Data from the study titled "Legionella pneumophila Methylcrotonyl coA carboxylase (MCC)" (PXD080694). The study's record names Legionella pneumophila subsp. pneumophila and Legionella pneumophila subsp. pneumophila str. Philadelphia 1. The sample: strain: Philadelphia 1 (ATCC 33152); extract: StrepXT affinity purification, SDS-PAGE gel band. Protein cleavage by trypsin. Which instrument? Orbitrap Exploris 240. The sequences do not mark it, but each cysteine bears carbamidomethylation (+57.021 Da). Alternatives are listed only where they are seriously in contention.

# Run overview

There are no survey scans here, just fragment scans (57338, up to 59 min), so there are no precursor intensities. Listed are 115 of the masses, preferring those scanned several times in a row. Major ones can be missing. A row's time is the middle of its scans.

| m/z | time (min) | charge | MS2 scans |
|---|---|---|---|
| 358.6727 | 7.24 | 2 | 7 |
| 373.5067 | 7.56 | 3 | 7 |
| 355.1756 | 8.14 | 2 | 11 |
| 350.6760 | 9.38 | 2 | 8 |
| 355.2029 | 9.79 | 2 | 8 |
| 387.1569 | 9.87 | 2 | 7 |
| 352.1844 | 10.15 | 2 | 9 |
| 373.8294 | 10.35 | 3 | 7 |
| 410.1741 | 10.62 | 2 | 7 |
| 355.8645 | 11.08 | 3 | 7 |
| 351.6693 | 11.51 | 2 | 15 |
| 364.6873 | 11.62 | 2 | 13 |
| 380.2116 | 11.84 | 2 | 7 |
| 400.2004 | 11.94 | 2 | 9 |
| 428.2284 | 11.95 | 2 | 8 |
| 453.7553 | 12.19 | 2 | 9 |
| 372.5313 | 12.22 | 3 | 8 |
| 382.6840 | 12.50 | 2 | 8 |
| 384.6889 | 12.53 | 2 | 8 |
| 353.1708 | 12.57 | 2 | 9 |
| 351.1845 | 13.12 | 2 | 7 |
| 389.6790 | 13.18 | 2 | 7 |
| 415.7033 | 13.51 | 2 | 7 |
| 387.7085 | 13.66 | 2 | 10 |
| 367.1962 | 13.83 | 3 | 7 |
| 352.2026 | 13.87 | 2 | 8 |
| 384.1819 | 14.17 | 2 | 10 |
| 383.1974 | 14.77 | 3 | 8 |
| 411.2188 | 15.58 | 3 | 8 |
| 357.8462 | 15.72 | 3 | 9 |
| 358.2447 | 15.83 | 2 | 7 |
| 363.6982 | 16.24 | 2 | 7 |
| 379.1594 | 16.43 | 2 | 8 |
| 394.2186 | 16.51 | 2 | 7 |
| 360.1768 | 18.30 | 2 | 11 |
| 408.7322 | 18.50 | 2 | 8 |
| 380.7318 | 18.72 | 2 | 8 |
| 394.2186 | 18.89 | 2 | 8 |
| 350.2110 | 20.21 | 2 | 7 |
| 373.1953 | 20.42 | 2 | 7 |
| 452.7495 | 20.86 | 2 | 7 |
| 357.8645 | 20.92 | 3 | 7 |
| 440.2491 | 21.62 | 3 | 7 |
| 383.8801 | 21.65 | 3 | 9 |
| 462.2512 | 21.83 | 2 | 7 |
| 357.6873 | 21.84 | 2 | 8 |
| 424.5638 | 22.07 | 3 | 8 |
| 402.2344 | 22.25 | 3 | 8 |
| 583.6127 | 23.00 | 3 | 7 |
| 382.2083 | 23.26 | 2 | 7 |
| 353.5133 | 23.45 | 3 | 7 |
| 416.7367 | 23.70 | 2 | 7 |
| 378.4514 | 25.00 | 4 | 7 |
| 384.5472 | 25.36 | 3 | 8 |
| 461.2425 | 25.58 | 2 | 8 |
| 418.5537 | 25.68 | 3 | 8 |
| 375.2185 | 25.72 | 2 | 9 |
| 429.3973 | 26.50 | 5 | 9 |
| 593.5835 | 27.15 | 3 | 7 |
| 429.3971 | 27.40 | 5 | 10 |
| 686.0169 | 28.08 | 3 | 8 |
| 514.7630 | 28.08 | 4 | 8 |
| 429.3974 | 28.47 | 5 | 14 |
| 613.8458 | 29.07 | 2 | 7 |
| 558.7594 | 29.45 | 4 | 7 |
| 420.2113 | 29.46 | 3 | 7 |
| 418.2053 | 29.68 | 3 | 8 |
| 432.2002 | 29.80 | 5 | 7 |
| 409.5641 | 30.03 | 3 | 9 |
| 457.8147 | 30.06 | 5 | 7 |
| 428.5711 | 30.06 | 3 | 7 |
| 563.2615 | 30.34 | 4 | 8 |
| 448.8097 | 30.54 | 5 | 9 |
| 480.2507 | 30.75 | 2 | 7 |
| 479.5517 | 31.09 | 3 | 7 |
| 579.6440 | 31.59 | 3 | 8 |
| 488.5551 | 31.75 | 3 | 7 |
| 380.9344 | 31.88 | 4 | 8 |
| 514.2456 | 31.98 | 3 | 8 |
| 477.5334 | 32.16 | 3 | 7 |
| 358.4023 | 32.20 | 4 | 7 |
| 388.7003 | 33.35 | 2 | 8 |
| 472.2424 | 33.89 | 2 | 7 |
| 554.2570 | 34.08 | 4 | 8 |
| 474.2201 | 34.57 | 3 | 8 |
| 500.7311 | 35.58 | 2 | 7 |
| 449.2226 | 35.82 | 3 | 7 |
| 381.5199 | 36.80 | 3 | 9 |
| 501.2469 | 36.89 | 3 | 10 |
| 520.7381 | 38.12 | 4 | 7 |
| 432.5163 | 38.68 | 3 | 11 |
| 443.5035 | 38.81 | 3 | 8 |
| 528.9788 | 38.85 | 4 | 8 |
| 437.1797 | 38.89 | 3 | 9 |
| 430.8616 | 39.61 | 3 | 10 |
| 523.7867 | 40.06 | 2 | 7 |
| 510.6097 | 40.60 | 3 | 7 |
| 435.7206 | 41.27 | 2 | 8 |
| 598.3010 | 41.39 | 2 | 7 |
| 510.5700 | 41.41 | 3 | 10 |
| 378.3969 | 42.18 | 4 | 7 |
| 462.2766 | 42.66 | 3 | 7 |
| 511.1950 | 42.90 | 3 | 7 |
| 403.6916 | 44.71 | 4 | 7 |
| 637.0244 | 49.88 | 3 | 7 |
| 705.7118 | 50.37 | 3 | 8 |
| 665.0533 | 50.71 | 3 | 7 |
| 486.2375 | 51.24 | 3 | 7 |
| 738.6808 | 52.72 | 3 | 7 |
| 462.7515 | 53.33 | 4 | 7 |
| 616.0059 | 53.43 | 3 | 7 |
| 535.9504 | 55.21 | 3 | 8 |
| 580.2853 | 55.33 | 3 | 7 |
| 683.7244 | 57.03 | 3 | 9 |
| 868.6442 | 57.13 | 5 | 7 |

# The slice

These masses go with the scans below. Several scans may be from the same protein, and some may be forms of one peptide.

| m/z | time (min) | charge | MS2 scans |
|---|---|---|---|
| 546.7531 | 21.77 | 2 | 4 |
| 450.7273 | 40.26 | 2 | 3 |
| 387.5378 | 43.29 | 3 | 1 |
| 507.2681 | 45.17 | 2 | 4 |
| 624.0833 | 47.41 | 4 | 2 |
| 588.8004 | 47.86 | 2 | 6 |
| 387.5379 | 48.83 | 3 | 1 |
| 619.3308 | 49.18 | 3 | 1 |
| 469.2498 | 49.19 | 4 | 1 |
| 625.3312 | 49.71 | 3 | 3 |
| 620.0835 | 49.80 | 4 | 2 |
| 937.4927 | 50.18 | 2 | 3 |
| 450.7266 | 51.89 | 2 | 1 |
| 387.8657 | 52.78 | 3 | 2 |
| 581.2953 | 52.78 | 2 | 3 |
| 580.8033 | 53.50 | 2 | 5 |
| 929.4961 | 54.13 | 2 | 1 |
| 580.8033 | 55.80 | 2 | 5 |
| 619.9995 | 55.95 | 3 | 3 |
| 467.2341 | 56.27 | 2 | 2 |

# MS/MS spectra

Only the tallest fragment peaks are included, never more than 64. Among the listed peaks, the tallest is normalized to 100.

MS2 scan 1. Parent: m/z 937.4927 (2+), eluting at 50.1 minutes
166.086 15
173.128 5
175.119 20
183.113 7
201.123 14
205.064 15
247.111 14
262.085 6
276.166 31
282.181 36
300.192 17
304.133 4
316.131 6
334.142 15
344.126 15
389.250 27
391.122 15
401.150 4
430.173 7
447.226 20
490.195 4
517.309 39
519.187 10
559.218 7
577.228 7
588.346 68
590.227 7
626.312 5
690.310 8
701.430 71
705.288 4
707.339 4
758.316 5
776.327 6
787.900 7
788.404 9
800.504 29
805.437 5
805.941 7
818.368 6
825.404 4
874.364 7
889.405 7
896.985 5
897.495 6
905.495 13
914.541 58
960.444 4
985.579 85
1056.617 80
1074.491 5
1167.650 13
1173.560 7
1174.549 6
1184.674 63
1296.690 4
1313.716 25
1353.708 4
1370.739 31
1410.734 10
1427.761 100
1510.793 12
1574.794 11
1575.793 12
Interpreted peaks: 175.119 y1 | 276.166 y2 | 389.250 y3 | 517.309 y4 | 588.346 y5 | 701.430 y6 | 800.504 y7 | 914.541 y8 | 985.579 y9 | 1056.617 y10 | 1184.674 y11 | 1313.716 y12 | 1370.739 y13 | 1427.761 y14 | 1574.794 y15 | 787.900 y15(2+) | 201.123 b2 | 300.192 b3 | 447.226 b4 | 690.310 b7 | 818.368 b8 | 889.405 b9 | 960.444 b10 | 1074.491 b11 | 1173.560 b12 | 1167.650 y11-NH3 | 1296.690 y12-NH3 | 1353.708 y13-NH3 | 1410.734 y14-NH3 | 1510.793 y15-CH4SO | 183.113 b2-H2O | 282.181 b3-H2O | 626.312 b7-CH4SO | 825.404 b9-CH4SO | 173.128 a2 | 905.495 parent-CH4SO(2+) | 205.064 internal-M[+15.9949]G | 247.111 internal-VM[+15.9949] | 262.085 internal-M[+15.9949]GG | 304.133 internal-VM[+15.9949]G | 316.131 internal-SVM[+15.9949]-H2O | 334.142 internal-SVM[+15.9949] | 788.404 y15(2+)+i | 1575.793 y15+i
What it could be: {"ISVM[+15.9949]GGEQAANVLAQITR": "99%"}
Source protein: Propionyl CoA carboxylase beta subunit (lpg1827, Q5ZUH1)

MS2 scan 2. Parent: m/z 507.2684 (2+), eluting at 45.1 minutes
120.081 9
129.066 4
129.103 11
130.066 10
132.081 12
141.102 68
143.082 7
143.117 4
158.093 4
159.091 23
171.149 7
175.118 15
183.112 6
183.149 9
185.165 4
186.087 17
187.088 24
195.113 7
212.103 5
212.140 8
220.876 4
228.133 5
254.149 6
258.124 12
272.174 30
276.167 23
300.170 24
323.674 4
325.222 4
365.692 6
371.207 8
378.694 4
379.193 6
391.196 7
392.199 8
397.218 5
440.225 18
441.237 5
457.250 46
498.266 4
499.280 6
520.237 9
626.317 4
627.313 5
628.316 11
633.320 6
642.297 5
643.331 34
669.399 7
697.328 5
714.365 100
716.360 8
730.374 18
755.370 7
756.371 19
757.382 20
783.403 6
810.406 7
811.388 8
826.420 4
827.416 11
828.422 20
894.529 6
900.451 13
Interpreted peaks: 175.118 y1 | 457.250 y4 | 643.331 y5 | 714.365 y6 | 900.451 y7 | 300.170 b2 | 371.207 b3 | 158.093 y1-NH3 | 440.225 y4-NH3 | 272.174 a2 | 498.266 parent-H2O(2+) | 159.091 imm W
What it could be: {"LWAWPNAR": "50%", "IWAWPNAR": "50%"}
The I/L forms fit the peaks equally well.
Source protein: Propionyl CoA carboxylase beta subunit (lpg1827, Q5ZUH1)

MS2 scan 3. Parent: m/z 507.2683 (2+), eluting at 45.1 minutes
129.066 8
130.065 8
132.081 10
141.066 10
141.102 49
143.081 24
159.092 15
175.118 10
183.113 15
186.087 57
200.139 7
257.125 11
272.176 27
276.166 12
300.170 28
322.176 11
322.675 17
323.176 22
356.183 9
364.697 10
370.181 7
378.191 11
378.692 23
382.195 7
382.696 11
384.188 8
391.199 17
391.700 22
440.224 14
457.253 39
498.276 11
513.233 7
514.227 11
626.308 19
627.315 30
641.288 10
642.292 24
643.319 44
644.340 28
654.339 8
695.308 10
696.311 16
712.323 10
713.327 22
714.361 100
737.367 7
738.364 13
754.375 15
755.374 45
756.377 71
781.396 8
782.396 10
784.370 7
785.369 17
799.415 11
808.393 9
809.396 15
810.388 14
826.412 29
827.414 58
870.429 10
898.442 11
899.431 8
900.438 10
Interpreted peaks: 175.118 y1 | 457.253 y4 | 643.319 y5 | 714.361 y6 | 900.438 y7 | 300.170 b2 | 654.339 b5 | 440.224 y4-NH3 | 626.308 y5-NH3 | 272.176 a2 | 159.092 imm W
What it could be: {"LWAWPNAR": "50%", "IWAWPNAR": "50%"}
The I/L forms fit the peaks equally well.
Source protein: Propionyl CoA carboxylase beta subunit (lpg1827, Q5ZUH1)

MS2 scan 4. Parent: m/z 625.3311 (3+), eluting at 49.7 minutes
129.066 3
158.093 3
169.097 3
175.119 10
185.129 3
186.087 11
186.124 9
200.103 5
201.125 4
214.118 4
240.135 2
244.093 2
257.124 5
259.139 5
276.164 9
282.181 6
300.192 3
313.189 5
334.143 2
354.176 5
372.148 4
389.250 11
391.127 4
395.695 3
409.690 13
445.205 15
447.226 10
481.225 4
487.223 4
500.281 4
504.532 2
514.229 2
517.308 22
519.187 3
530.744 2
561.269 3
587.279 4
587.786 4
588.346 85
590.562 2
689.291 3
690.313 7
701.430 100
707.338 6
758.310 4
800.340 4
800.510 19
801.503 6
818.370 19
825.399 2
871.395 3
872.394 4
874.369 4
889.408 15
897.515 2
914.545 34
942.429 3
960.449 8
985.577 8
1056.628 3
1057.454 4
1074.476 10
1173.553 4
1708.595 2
Same neutral mass as scan 1, in a different charge state and at about the same time. The peaks in common include that scan's y1, y2, y3, y4, y5, y6, y8 and y9.
Interpreted peaks: 175.119 y1 | 276.164 y2 | 389.250 y3 | 517.308 y4 | 588.346 y5 | 701.430 y6 | 914.545 y8 | 985.577 y9 | 201.125 b2 | 300.192 b3 | 447.226 b4 | 561.269 b6 | 690.313 b7 | 818.370 b8 | 889.408 b9 | 960.449 b10 | 1173.553 b12 | 158.093 y1-NH3 | 259.139 y2-NH3 | 186.124 y3-H2O(2+) | 500.281 y4-NH3 | 897.515 y8-NH3 | 282.181 b3-H2O | 871.395 b9-H2O | 942.429 b10-H2O | 1057.454 b11-NH3 | 185.129 internal-LA | 186.087 internal-AN | 200.103 internal-QA | 214.118 internal-NV | 244.093 internal-GGE | 257.124 internal-AAN | 313.189 internal-LAQ | 334.143 internal-SVM[+15.9949] | 372.148 internal-GGEQ | 391.127 internal-M[+15.9949]GGE
What it could be: {"ISVM[+15.9949]GGEQAANVLAQITR": "99%"}
Source protein: Propionyl CoA carboxylase beta subunit (lpg1827, Q5ZUH1)

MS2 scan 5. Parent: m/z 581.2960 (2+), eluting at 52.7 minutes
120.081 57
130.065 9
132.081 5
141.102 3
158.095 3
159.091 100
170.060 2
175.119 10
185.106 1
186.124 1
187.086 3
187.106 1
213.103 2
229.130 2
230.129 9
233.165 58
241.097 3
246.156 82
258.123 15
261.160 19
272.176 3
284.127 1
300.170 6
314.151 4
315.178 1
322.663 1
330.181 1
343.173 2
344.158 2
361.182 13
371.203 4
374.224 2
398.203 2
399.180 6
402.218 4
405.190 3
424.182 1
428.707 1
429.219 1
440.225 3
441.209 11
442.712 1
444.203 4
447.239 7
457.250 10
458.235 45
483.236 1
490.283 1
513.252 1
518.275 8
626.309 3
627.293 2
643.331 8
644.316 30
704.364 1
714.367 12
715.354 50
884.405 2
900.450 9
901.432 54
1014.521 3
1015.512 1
Interpreted peaks: 175.119 y1 | 246.156 y2 | 361.182 y3 | 458.235 y4 | 644.316 y5 | 322.663 y5(2+) | 715.354 y6 | 901.432 y7 | 1014.521 y8 | 261.160 b2 | 447.239 b3 | 518.275 b4 | 704.364 b5 | 158.095 y1-NH3 | 229.130 y2-NH3 | 343.173 y3-H2O | 344.158 y3-NH3 | 440.225 y4-H2O | 441.209 y4-NH3 | 627.293 y5-NH3 | 314.151 y5-NH3(2+) | 884.405 y7-NH3 | 442.712 y7-NH3(2+) | 233.165 a2 | 490.283 a4 | 230.129 internal-WA-CO | 258.123 internal-WA | 272.176 internal-LW-CO | 300.170 internal-LW | 444.203 internal-WAW | 120.081 imm F | 159.091 imm W
What it could be: {"FLWAWPN[+0.9840]AR": "50%", "FIWAWPN[+0.9840]AR": "50%"}
The I/L forms fit the peaks equally well.
Source protein: Propionyl CoA carboxylase beta subunit (lpg1827, Q5ZUH1)

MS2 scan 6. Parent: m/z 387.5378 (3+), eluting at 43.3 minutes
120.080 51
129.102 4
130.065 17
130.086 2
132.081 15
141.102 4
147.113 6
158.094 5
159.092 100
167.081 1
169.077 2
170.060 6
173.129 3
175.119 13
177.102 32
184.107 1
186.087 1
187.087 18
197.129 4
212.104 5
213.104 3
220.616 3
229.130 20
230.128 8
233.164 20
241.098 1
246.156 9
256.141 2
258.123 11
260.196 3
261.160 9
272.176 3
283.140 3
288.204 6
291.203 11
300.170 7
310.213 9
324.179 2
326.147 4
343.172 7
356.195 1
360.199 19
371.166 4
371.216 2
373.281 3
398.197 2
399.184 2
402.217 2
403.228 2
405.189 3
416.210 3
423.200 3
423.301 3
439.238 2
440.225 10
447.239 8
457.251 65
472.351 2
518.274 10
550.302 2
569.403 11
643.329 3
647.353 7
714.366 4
Interpreted peaks: 175.119 y1 | 246.156 y2 | 360.199 y3 | 457.251 y4 | 229.130 y4(2+) | 643.329 y5 | 714.366 y6 | 261.160 b2 | 447.239 b3 | 518.274 b4 | 158.094 y1-NH3 | 343.172 y3-NH3 | 439.238 y4-H2O | 440.225 y4-NH3 | 220.616 y4-NH3(2+) | 233.164 a2 | 184.107 internal-PN-CO | 186.087 internal-NA | 212.104 internal-PN | 230.128 internal-WA-CO | 258.123 internal-WA | 272.176 internal-LW-CO | 283.140 internal-PNA | 300.170 internal-LW | 120.080 imm F | 159.092 imm W
What it could be: {"FLWAWPNAR": "50%", "FIWAWPNAR": "50%"}
The I/L forms fit the peaks equally well.
Source protein: Propionyl CoA carboxylase beta subunit (lpg1827, Q5ZUH1)

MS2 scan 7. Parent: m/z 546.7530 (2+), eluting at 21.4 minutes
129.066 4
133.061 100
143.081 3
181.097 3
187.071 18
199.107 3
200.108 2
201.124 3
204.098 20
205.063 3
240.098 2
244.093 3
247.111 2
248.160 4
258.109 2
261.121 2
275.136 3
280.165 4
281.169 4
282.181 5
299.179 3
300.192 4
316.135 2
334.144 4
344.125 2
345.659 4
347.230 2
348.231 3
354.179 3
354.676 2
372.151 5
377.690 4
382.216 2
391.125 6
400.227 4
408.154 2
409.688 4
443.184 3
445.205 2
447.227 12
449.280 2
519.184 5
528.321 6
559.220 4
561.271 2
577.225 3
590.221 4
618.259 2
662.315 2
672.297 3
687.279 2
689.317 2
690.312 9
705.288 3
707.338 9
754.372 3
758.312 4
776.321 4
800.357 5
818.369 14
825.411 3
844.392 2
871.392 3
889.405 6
Against scan 1, this peptide measures about 781.48 Da lighter. Recurring here: scan 1's b2, b3, b4, b7, b8 and b9. Moved by the same mass: scan 1's y8 to 133.061 (y1 here), y9 to 204.098 (y2 here), y10 to 275.136 (y3 here).
Interpreted peaks: 133.061 y1 | 204.098 y2 | 275.136 y3 | 201.124 b2 | 300.192 b3 | 447.227 b4 | 561.271 b6 | 690.312 b7 | 818.369 b8 | 889.405 b9 | 187.071 y2-NH3 | 258.109 y3-NH3 | 282.181 b3-H2O | 672.297 b7-H2O | 754.372 b8-CH4SO | 800.357 b8-H2O | 825.411 b9-CH4SO | 871.392 b9-H2O | 662.315 a7 | 143.081 internal-AA | 205.063 internal-M[+15.9949]G | 244.093 internal-GGE | 247.111 internal-VM[+15.9949] | 316.135 internal-SVM[+15.9949]-H2O | 334.144 internal-SVM[+15.9949] | 372.151 internal-GGEQ | 391.125 internal-M[+15.9949]GGE
What it could be: {"ISVM[+15.9949]GGEQAAN": "99%"}
Source protein: Propionyl CoA carboxylase beta subunit (lpg1827, Q5ZUH1)

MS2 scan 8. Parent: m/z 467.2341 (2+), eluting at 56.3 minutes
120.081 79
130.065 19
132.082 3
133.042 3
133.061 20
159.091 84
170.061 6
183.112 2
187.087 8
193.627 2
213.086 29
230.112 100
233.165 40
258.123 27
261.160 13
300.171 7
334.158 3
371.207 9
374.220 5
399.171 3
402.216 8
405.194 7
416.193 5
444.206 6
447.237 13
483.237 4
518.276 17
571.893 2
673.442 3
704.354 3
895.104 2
Interpreted peaks: 133.061 y1 | 230.112 y2 | 416.193 y3 | 261.160 b2 | 447.237 b3 | 518.276 b4 | 704.354 b5 | 213.086 y2-NH3 | 399.171 y3-NH3 | 233.165 a2 | 258.123 internal-WA | 300.171 internal-LW | 371.207 internal-LWA | 444.206 internal-WAW | 120.081 imm F | 159.091 imm W
What it could be: {"FLWAWPN": "50%", "FIWAWPN": "50%"}
The I/L forms fit the peaks equally well.
Source protein: Propionyl CoA carboxylase beta subunit (lpg1827, Q5ZUH1)

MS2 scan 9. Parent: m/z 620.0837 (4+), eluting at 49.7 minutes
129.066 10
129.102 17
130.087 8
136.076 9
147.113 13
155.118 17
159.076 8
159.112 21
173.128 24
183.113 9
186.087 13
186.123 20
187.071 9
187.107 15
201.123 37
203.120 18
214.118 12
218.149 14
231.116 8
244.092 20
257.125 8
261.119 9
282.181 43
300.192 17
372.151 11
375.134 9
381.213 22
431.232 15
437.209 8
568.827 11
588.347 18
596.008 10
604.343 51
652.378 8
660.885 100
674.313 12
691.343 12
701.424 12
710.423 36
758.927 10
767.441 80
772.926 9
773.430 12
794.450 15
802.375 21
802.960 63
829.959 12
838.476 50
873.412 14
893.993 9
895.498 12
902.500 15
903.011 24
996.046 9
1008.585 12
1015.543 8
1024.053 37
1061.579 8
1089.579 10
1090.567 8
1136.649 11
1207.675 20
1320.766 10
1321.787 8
Against scan 1, this peptide measures about 603.33 Da heavier. The peaks in common include scan 1's b2 and b3. Moved by the same mass, divided by the ion's charge: scan 1's y15(2+) to 1089.579 (y20(2+) here).
Interpreted peaks: 147.113 y1 | 218.149 y2 | 381.213 y3 | 794.450 y6 | 895.498 y7 | 1008.585 y8 | 1136.649 y9 | 568.827 y9(2+) | 1207.675 y10 | 604.343 y10(2+) | 1320.766 y11 | 660.885 y11(2+) | 710.423 y12(2+) | 767.441 y13(2+) | 802.960 y14(2+) | 838.476 y15(2+) | 902.500 y16(2+) | 1024.053 y19(2+) | 1089.579 y20(2+) | 201.123 b2 | 300.192 b3 | 431.232 b4 | 674.313 b7 | 802.375 b8 | 873.412 b9 | 129.102 y1-H2O | 130.087 y1-NH3 | 652.378 y11-NH3(2+) | 701.424 y12-H2O(2+) | 758.927 y13-NH3(2+) | 829.959 y15-NH3(2+) | 893.993 y16-NH3(2+) | 1015.543 y19-NH3(2+) | 183.113 b2-H2O | 282.181 b3-H2O | 173.128 a2 | 159.076 internal-GE-CO | 159.112 internal-SV-CO | 186.087 internal-AN | 186.123 internal-NV-CO | 187.071 internal-GE | 187.107 internal-SV | 203.120 internal-VM-CO | 214.118 internal-NV | 231.116 internal-VM | 244.092 internal-GGE | 257.125 internal-AAN | 372.151 internal-GGEQ | 375.134 internal-MGGE | 136.076 imm Y
What it could be: {"ISVMGGEQAANVLAQITREKYAK": "99%"}
Source protein: Propionyl CoA carboxylase beta subunit (lpg1827, Q5ZUH1)

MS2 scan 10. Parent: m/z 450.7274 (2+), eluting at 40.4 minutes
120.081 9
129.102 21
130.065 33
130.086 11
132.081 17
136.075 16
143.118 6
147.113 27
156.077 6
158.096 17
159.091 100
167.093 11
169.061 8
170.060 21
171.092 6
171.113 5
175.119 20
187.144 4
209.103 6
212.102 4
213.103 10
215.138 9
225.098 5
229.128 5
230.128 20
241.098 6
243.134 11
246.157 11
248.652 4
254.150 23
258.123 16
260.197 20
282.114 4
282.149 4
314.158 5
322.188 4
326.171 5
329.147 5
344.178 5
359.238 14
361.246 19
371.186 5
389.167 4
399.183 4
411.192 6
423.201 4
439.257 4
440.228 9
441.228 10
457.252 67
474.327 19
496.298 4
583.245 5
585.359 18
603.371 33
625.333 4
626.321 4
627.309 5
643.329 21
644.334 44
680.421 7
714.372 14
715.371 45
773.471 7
Interpreted peaks: 175.119 y1 | 246.157 y2 | 457.252 y4 | 229.128 y4(2+) | 643.329 y5 | 714.372 y6 | 258.123 b2 | 440.228 y4-NH3 | 230.128 a2 | 159.091 imm W
What it could be: {"WAWPNAR": "98%"}
Source protein: Propionyl CoA carboxylase beta subunit (lpg1827, Q5ZUH1)

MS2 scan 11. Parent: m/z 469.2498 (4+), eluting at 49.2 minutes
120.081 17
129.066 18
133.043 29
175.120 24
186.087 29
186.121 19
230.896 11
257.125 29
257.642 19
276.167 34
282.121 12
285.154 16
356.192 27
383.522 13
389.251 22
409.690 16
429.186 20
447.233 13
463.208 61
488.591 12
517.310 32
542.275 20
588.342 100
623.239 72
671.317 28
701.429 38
Same neutral mass as scan 1, in a different charge state. Recurring here: that scan's b4, y1, y2, y3, y4, y5 and y6.
Interpreted peaks: 175.120 y1 | 276.167 y2 | 389.251 y3 | 517.310 y4 | 588.342 y5 | 701.429 y6 | 447.233 b4 | 186.121 y3-H2O(2+) | 257.125 internal-AAN | 285.154 internal-ANV | 356.192 internal-AANV
What it could be: {"ISVM[+15.9949]GGEQAANVLAQITR": "90%"}
Source protein: Propionyl CoA carboxylase beta subunit (lpg1827, Q5ZUH1)

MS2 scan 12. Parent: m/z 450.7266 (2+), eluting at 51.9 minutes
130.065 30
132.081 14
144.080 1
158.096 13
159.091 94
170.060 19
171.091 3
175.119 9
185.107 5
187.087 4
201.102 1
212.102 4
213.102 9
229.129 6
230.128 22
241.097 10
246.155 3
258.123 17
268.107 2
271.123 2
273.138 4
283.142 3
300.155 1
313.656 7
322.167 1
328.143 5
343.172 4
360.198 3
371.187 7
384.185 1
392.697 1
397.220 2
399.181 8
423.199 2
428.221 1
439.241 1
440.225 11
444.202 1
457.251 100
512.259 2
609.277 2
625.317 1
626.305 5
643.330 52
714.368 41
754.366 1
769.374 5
The same precursor as scan 10, but 12 min later. Shared peaks include that scan's b2, y1, y2, y4, y4(2+), y5 and y6.
Interpreted peaks: 175.119 y1 | 246.155 y2 | 360.198 y3 | 457.251 y4 | 229.129 y4(2+) | 643.330 y5 | 322.167 y5(2+) | 714.368 y6 | 258.123 b2 | 444.202 b3 | 343.172 y3-NH3 | 439.241 y4-H2O | 440.225 y4-NH3 | 626.305 y5-NH3 | 313.656 y5-NH3(2+) | 230.128 a2 | 212.102 internal-PN | 283.142 internal-PNA | 159.091 imm W
What it could be: {"WAWPNAR": "99%"}
Source protein: Propionyl CoA carboxylase beta subunit (lpg1827, Q5ZUH1)

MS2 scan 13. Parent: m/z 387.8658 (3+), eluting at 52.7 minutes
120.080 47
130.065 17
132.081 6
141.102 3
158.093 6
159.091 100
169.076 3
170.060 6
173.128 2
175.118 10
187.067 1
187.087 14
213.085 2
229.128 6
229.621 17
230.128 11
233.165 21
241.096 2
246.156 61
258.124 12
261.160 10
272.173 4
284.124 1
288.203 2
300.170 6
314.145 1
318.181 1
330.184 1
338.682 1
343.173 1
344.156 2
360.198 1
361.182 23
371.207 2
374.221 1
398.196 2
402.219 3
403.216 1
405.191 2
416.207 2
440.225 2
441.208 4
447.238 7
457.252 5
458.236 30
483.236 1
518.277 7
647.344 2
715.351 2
Interpreted peaks: 175.118 y1 | 246.156 y2 | 361.182 y3 | 458.236 y4 | 229.621 y4(2+) | 715.351 y6 | 261.160 b2 | 447.238 b3 | 518.277 b4 | 158.093 y1-NH3 | 229.128 y2-NH3 | 343.173 y3-H2O | 344.156 y3-NH3 | 440.225 y4-H2O | 441.208 y4-NH3 | 314.145 y5-NH3(2+) | 233.165 a2 | 213.085 internal-PN[+0.9840] | 230.128 internal-WA-CO | 258.124 internal-WA | 272.173 internal-LW-CO | 284.124 internal-PN[+0.9840]A | 300.170 internal-LW | 371.207 internal-LWA | 120.080 imm F | 159.091 imm W
What it could be: {"FLWAWPN[+0.9840]AR": "50%", "FIWAWPN[+0.9840]AR": "50%"}
The I/L forms fit the peaks equally well.
Source protein: Propionyl CoA carboxylase beta subunit (lpg1827, Q5ZUH1)

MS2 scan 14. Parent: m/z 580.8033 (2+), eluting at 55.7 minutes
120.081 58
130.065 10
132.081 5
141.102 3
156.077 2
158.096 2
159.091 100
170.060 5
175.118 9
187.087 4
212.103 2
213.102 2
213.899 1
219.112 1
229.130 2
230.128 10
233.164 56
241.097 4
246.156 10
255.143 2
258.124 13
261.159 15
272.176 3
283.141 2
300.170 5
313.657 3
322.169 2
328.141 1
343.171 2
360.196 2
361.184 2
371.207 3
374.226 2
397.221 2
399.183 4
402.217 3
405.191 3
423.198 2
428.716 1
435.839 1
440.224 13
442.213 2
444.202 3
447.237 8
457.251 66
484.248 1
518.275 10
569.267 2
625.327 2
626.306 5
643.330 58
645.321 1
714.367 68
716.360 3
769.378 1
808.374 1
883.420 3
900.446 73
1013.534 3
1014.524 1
Interpreted peaks: 175.118 y1 | 246.156 y2 | 360.196 y3 | 457.251 y4 | 229.130 y4(2+) | 643.330 y5 | 322.169 y5(2+) | 714.367 y6 | 900.446 y7 | 1013.534 y8 | 261.159 b2 | 447.237 b3 | 518.275 b4 | 343.171 y3-NH3 | 440.224 y4-NH3 | 626.306 y5-NH3 | 313.657 y5-NH3(2+) | 883.420 y7-NH3 | 442.213 y7-NH3(2+) | 233.164 a2 | 212.103 internal-PN | 230.128 internal-WA-CO | 258.124 internal-WA | 272.176 internal-LW-CO | 283.141 internal-PNA | 300.170 internal-LW | 371.207 internal-LWA | 444.202 internal-WAW | 120.081 imm F | 159.091 imm W
What it could be: {"FLWAWPNAR": "50%", "FIWAWPNAR": "50%"}
The I/L forms fit the peaks equally well.
Source protein: Propionyl CoA carboxylase beta subunit (lpg1827, Q5ZUH1)

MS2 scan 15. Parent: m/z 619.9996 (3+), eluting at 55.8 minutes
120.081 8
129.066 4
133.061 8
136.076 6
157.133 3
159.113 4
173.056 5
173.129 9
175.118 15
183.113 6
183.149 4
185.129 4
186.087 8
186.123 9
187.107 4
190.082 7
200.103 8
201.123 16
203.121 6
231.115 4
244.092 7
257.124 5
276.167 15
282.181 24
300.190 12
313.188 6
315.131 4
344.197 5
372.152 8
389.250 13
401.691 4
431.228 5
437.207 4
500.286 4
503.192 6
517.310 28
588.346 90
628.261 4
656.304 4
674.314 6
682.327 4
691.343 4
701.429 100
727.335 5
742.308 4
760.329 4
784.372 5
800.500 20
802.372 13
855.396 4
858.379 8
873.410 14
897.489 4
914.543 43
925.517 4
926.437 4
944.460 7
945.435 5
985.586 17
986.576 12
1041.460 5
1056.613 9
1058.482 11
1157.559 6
Compared with scan 11, this peptide measures about 15.99 Da lighter. Shared peaks include scan 11's y1, y2, y3, y4, y5 and y6.
Interpreted peaks: 175.118 y1 | 276.167 y2 | 389.250 y3 | 517.310 y4 | 588.346 y5 | 701.429 y6 | 800.500 y7 | 914.543 y8 | 985.586 y9 | 1056.613 y10 | 201.123 b2 | 300.190 b3 | 431.228 b4 | 674.314 b7 | 802.372 b8 | 873.410 b9 | 944.460 b10 | 1058.482 b11 | 1157.559 b12 | 186.123 y3-H2O(2+) | 500.286 y4-NH3 | 183.113 b2-H2O | 282.181 b3-H2O | 656.304 b7-H2O | 784.372 b8-H2O | 855.396 b9-H2O | 926.437 b10-H2O | 1041.460 b11-NH3 | 173.129 a2 | 157.133 internal-LA-CO | 159.113 internal-SV-CO | 185.129 internal-LA | 186.087 internal-AN | 187.107 internal-SV | 200.103 internal-QA | 203.121 internal-VM-CO | 231.115 internal-VM | 244.092 internal-GGE | 257.124 internal-AAN | 313.188 internal-LAQ | 315.131 internal-GEQ | 372.152 internal-GGEQ
What it could be: {"ISVMGGEQAANVLAQITR": "99%"}
Source protein: Propionyl CoA carboxylase beta subunit (lpg1827, Q5ZUH1)

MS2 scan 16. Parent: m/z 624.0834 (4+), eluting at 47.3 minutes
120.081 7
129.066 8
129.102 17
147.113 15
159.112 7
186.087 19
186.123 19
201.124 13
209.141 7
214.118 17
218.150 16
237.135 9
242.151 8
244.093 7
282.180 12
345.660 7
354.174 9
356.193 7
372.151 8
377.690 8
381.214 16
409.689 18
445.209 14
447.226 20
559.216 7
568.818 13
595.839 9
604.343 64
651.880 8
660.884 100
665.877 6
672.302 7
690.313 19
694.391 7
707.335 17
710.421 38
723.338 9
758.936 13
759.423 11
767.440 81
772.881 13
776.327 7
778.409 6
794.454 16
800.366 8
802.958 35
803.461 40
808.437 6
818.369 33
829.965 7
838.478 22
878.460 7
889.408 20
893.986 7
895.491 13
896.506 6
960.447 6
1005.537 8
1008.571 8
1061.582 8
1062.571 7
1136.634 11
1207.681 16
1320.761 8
Relative to scan 9, this peptide measures about 16.00 Da heavier. The peaks in common include that scan's y10, y10(2+), y11, y11(2+), y12(2+), y13(2+), y14(2+) and y15(2+). Moved by the same mass: scan 9's b4 to 447.226, b7 to 690.313, b8 to 818.369, b9 to 889.408.
Interpreted peaks: 147.113 y1 | 218.150 y2 | 381.214 y3 | 794.454 y6 | 895.491 y7 | 1008.571 y8 | 1136.634 y9 | 568.818 y9(2+) | 1207.681 y10 | 604.343 y10(2+) | 1320.761 y11 | 660.884 y11(2+) | 710.421 y12(2+) | 767.440 y13(2+) | 802.958 y14(2+) | 838.478 y15(2+) | 201.124 b2 | 447.226 b4 | 690.313 b7 | 818.369 b8 | 889.408 b9 | 960.447 b10 | 129.102 y1-H2O | 878.460 y7-NH3 | 651.880 y11-H2O(2+) | 758.936 y13-NH3(2+) | 829.965 y15-NH3(2+) | 893.986 y16-NH3(2+) | 282.180 b3-H2O | 672.302 b7-H2O | 800.366 b8-H2O | 186.087 internal-AN | 186.123 internal-NV-CO | 214.118 internal-NV | 242.151 internal-QI | 244.093 internal-GGE | 356.193 internal-AANV | 372.151 internal-GGEQ | 803.461 y14(2+)+i
What it could be: {"ISVM[+15.9949]GGEQAANVLAQITREKYAK": "99%"}
Source protein: Propionyl CoA carboxylase beta subunit (lpg1827, Q5ZUH1)

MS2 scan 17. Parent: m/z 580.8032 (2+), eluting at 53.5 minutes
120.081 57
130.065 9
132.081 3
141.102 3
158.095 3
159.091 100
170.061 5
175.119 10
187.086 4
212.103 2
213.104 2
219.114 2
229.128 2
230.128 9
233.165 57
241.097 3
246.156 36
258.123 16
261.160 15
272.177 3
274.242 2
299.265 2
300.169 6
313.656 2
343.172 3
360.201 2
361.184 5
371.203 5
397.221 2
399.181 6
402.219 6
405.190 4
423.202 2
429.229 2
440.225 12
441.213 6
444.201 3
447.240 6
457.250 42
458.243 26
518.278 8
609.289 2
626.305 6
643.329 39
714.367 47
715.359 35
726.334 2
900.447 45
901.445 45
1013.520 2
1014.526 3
Interpreted peaks: 175.119 y1 | 246.156 y2 | 360.201 y3 | 457.250 y4 | 229.128 y4(2+) | 643.329 y5 | 714.367 y6 | 900.447 y7 | 1013.520 y8 | 261.160 b2 | 447.240 b3 | 518.278 b4 | 158.095 y1-NH3 | 343.172 y3-NH3 | 440.225 y4-NH3 | 626.305 y5-NH3 | 313.656 y5-NH3(2+) | 429.229 b3-H2O | 233.165 a2 | 212.103 internal-PN | 230.128 internal-WA-CO | 258.123 internal-WA | 272.177 internal-LW-CO | 300.169 internal-LW | 444.201 internal-WAW | 120.081 imm F | 159.091 imm W | 901.445 y7+i
What it could be: {"FLWAWPNAR": "50%", "FIWAWPNAR": "50%"}
The I/L forms fit the peaks equally well.
Source protein: Propionyl CoA carboxylase beta subunit (lpg1827, Q5ZUH1)

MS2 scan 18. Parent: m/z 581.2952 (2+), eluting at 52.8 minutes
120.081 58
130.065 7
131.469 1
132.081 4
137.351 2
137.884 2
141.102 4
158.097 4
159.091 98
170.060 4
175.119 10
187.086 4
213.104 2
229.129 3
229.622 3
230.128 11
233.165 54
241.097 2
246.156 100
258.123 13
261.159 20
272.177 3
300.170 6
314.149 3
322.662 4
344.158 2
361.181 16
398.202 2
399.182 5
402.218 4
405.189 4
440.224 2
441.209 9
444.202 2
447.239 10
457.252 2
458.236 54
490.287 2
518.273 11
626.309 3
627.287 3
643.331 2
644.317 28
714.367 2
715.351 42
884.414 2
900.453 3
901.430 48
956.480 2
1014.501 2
Interpreted peaks: 175.119 y1 | 246.156 y2 | 361.181 y3 | 458.236 y4 | 229.622 y4(2+) | 644.317 y5 | 322.662 y5(2+) | 715.351 y6 | 901.430 y7 | 261.159 b2 | 447.239 b3 | 518.273 b4 | 229.129 y2-NH3 | 344.158 y3-NH3 | 440.224 y4-H2O | 441.209 y4-NH3 | 627.287 y5-NH3 | 314.149 y5-NH3(2+) | 233.165 a2 | 230.128 internal-WA-CO | 258.123 internal-WA | 272.177 internal-LW-CO | 300.170 internal-LW | 444.202 internal-WAW | 120.081 imm F | 159.091 imm W
What it could be: {"FLWAWPN[+0.9840]AR": "50%", "FIWAWPN[+0.9840]AR": "50%"}
The I/L forms fit the peaks equally well.
Source protein: Propionyl CoA carboxylase beta subunit (lpg1827, Q5ZUH1)

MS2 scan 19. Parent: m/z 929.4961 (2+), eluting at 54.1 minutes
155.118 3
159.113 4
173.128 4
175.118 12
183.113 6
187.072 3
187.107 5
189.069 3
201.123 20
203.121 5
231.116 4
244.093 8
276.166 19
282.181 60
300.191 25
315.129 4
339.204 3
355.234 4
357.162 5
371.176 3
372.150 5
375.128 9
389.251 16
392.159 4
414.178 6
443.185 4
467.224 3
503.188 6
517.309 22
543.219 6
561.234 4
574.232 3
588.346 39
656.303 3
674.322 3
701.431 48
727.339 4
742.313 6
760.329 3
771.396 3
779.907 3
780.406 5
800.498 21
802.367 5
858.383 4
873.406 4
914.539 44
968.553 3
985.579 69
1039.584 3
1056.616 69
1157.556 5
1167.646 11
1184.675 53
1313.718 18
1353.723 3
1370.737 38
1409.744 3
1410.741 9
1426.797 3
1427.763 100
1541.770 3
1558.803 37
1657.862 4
The same neutral mass as scan 15, at another charge, but 2 min earlier. The peaks in common include scan 15's y3, y4, y5, y6, y7, y8, y9 and y10.
Interpreted peaks: 175.118 y1 | 276.166 y2 | 389.251 y3 | 517.309 y4 | 588.346 y5 | 701.431 y6 | 800.498 y7 | 914.539 y8 | 985.579 y9 | 1056.616 y10 | 1184.675 y11 | 1313.718 y12 | 1370.737 y13 | 1427.763 y14 | 1558.803 y15 | 779.907 y15(2+) | 1657.862 y16 | 201.123 b2 | 300.191 b3 | 674.322 b7 | 873.406 b9 | 1157.556 b12 | 968.553 y9-NH3 | 1039.584 y10-NH3 | 1167.646 y11-NH3 | 1353.723 y13-NH3 | 1409.744 y14-H2O | 1410.741 y14-NH3 | 1541.770 y15-NH3 | 771.396 y15-NH3(2+) | 183.113 b2-H2O | 282.181 b3-H2O | 656.303 b7-H2O | 173.128 a2 | 159.113 internal-SV-CO | 187.072 internal-GE | 187.107 internal-SV | 189.069 internal-MG | 203.121 internal-VM-CO | 231.116 internal-VM | 244.093 internal-GGE | 315.129 internal-GEQ | 372.150 internal-GGEQ | 780.406 y15(2+)+i
What it could be: {"ISVMGGEQAANVLAQITR": "99%"}
Source protein: Propionyl CoA carboxylase beta subunit (lpg1827, Q5ZUH1)

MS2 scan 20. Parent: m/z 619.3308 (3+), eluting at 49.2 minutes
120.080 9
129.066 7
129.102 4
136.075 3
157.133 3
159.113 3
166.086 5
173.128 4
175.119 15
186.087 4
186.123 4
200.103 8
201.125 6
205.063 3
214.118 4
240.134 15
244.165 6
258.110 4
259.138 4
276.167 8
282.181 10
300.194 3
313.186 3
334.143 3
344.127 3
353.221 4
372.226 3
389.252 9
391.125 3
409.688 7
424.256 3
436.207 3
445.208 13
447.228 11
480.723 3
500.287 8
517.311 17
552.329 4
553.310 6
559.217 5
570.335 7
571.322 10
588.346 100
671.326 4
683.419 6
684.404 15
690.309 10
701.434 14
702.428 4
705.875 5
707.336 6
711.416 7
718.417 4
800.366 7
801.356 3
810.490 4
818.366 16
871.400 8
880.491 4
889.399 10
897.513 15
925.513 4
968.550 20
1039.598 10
Interpreted peaks: no assignments
What it could be: no peptide assigned

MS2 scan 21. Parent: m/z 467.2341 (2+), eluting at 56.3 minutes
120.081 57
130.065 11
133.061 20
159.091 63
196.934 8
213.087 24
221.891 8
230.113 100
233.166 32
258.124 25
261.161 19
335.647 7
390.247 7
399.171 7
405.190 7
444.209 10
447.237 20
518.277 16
Interpreted peaks: 133.061 y1 | 230.113 y2 | 261.161 b2 | 447.237 b3 | 518.277 b4 | 213.087 y2-NH3 | 399.171 y3-NH3 | 233.166 a2 | 258.124 internal-WA | 120.081 imm F | 159.091 imm W
What it could be: {"FLWAWPN": "50%", "FIWAWPN": "50%"}
The I/L forms fit the peaks equally well.
Source protein: Propionyl CoA carboxylase beta subunit (lpg1827, Q5ZUH1)

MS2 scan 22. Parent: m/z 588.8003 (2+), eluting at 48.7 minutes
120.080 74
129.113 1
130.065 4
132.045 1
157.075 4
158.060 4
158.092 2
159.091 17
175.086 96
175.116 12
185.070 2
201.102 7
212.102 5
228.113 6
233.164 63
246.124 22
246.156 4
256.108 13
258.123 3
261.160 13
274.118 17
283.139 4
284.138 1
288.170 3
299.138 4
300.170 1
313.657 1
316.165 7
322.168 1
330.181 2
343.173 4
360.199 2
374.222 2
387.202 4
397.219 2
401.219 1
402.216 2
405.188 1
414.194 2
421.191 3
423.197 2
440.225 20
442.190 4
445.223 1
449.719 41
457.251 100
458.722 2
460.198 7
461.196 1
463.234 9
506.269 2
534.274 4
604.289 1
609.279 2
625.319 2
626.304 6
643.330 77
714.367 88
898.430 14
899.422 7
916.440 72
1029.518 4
Interpreted peaks: 246.156 y2 | 360.199 y3 | 457.251 y4 | 643.330 y5 | 322.168 y5(2+) | 714.367 y6 | 916.440 y7 | 458.722 y7(2+) | 1029.518 y8 | 261.160 b2 | 463.234 b3 | 534.274 b4 | 158.092 y1-NH3 | 343.173 y3-NH3 | 440.225 y4-NH3 | 626.304 y5-NH3 | 313.657 y5-NH3(2+) | 899.422 y7-NH3 | 445.223 b3-H2O | 233.164 a2 | 212.102 internal-PN | 246.124 internal-W[+15.9949]A-CO | 258.123 internal-AW | 274.118 internal-W[+15.9949]A | 283.139 internal-PNA | 284.138 internal-WP | 288.170 internal-LW[+15.9949]-CO | 316.165 internal-LW[+15.9949] | 387.202 internal-LW[+15.9949]A | 460.198 internal-W[+15.9949]AW | 120.080 imm F | 129.113 imm R | 159.091 imm W
What it could be: {"FLW[+15.9949]AWPNAR": "45%", "FIW[+15.9949]AWPNAR": "45%"}
The I/L forms fit the peaks equally well.
Source protein: Propionyl CoA carboxylase beta subunit (lpg1827, Q5ZUH1)

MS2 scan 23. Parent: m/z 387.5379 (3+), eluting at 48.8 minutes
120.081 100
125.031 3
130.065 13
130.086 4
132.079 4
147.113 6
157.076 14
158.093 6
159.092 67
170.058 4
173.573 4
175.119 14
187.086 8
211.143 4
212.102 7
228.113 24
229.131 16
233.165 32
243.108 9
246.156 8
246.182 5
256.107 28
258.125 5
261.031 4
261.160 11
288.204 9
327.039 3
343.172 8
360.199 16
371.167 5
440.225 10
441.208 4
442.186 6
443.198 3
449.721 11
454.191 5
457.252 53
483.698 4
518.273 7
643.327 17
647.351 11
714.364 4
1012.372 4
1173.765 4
Interpreted peaks: 175.119 y1 | 246.156 y2 | 360.199 y3 | 457.252 y4 | 229.131 y4(2+) | 643.327 y5 | 714.364 y6 | 261.160 b2 | 518.273 b4 | 158.093 y1-NH3 | 343.172 y3-NH3 | 440.225 y4-NH3 | 233.165 a2 | 212.102 internal-PN | 258.125 internal-WA | 120.081 imm F | 159.092 imm W
What it could be: {"FLWAWPNAR": "50%", "FIWAWPNAR": "50%"}
The I/L forms fit the peaks equally well.
Source protein: Propionyl CoA carboxylase beta subunit (lpg1827, Q5ZUH1)

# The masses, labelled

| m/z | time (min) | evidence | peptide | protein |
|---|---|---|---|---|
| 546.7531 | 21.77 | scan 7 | ISVM[+15.9949]GGEQAAN | Propionyl CoA carboxylase beta subunit (Q5ZUH1) |
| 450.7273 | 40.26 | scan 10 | WAWPNAR | Propionyl CoA carboxylase beta subunit (Q5ZUH1) |
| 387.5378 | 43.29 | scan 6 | FLWAWPNAR (I or L uncertain) | Propionyl CoA carboxylase beta subunit (Q5ZUH1) |
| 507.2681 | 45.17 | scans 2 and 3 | LWAWPNAR (I or L uncertain) | Propionyl CoA carboxylase beta subunit (Q5ZUH1) |
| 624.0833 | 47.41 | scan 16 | ISVM[+15.9949]GGEQAANVLAQITREKYAK | Propionyl CoA carboxylase beta subunit (Q5ZUH1) |
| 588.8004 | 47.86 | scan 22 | FLW[+15.9949]AWPNAR (I or L uncertain) | Propionyl CoA carboxylase beta subunit (Q5ZUH1) |
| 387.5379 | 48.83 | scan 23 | FLWAWPNAR (I or L uncertain) | Propionyl CoA carboxylase beta subunit (Q5ZUH1) |
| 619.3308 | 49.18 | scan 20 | unknown | - |
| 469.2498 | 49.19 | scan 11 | ISVM[+15.9949]GGEQAANVLAQITR | Propionyl CoA carboxylase beta subunit (Q5ZUH1) |
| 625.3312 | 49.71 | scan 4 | ISVM[+15.9949]GGEQAANVLAQITR | Propionyl CoA carboxylase beta subunit (Q5ZUH1) |
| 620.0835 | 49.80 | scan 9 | ISVMGGEQAANVLAQITREKYAK | Propionyl CoA carboxylase beta subunit (Q5ZUH1) |
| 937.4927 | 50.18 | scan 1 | ISVM[+15.9949]GGEQAANVLAQITR | Propionyl CoA carboxylase beta subunit (Q5ZUH1) |
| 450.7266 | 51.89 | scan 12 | WAWPNAR | Propionyl CoA carboxylase beta subunit (Q5ZUH1) |
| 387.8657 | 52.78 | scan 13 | FLWAWPN[+0.9840]AR (I or L uncertain) | Propionyl CoA carboxylase beta subunit (Q5ZUH1) |
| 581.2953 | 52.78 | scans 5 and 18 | FLWAWPN[+0.9840]AR (I or L uncertain) | Propionyl CoA carboxylase beta subunit (Q5ZUH1) |
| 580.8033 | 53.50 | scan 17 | FLWAWPNAR (I or L uncertain) | Propionyl CoA carboxylase beta subunit (Q5ZUH1) |
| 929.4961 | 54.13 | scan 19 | ISVMGGEQAANVLAQITR | Propionyl CoA carboxylase beta subunit (Q5ZUH1) |
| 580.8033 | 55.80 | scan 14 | FLWAWPNAR (I or L uncertain) | Propionyl CoA carboxylase beta subunit (Q5ZUH1) |
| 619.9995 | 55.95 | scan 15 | ISVMGGEQAANVLAQITR | Propionyl CoA carboxylase beta subunit (Q5ZUH1) |
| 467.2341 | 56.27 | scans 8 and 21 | FLWAWPN (I or L uncertain) | Propionyl CoA carboxylase beta subunit (Q5ZUH1) |

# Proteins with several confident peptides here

- Scans 1, 2, 3, 4, 5, 6, 7, 8, 9, 10, 11, 12, 13, 14, 15, 16, 17, 18, 19, 21, 22 and 23: 7 peptides of Propionyl CoA carboxylase beta subunit (lpg1827, Q5ZUH1). These scans cover residues 433-464 of its 535 residues.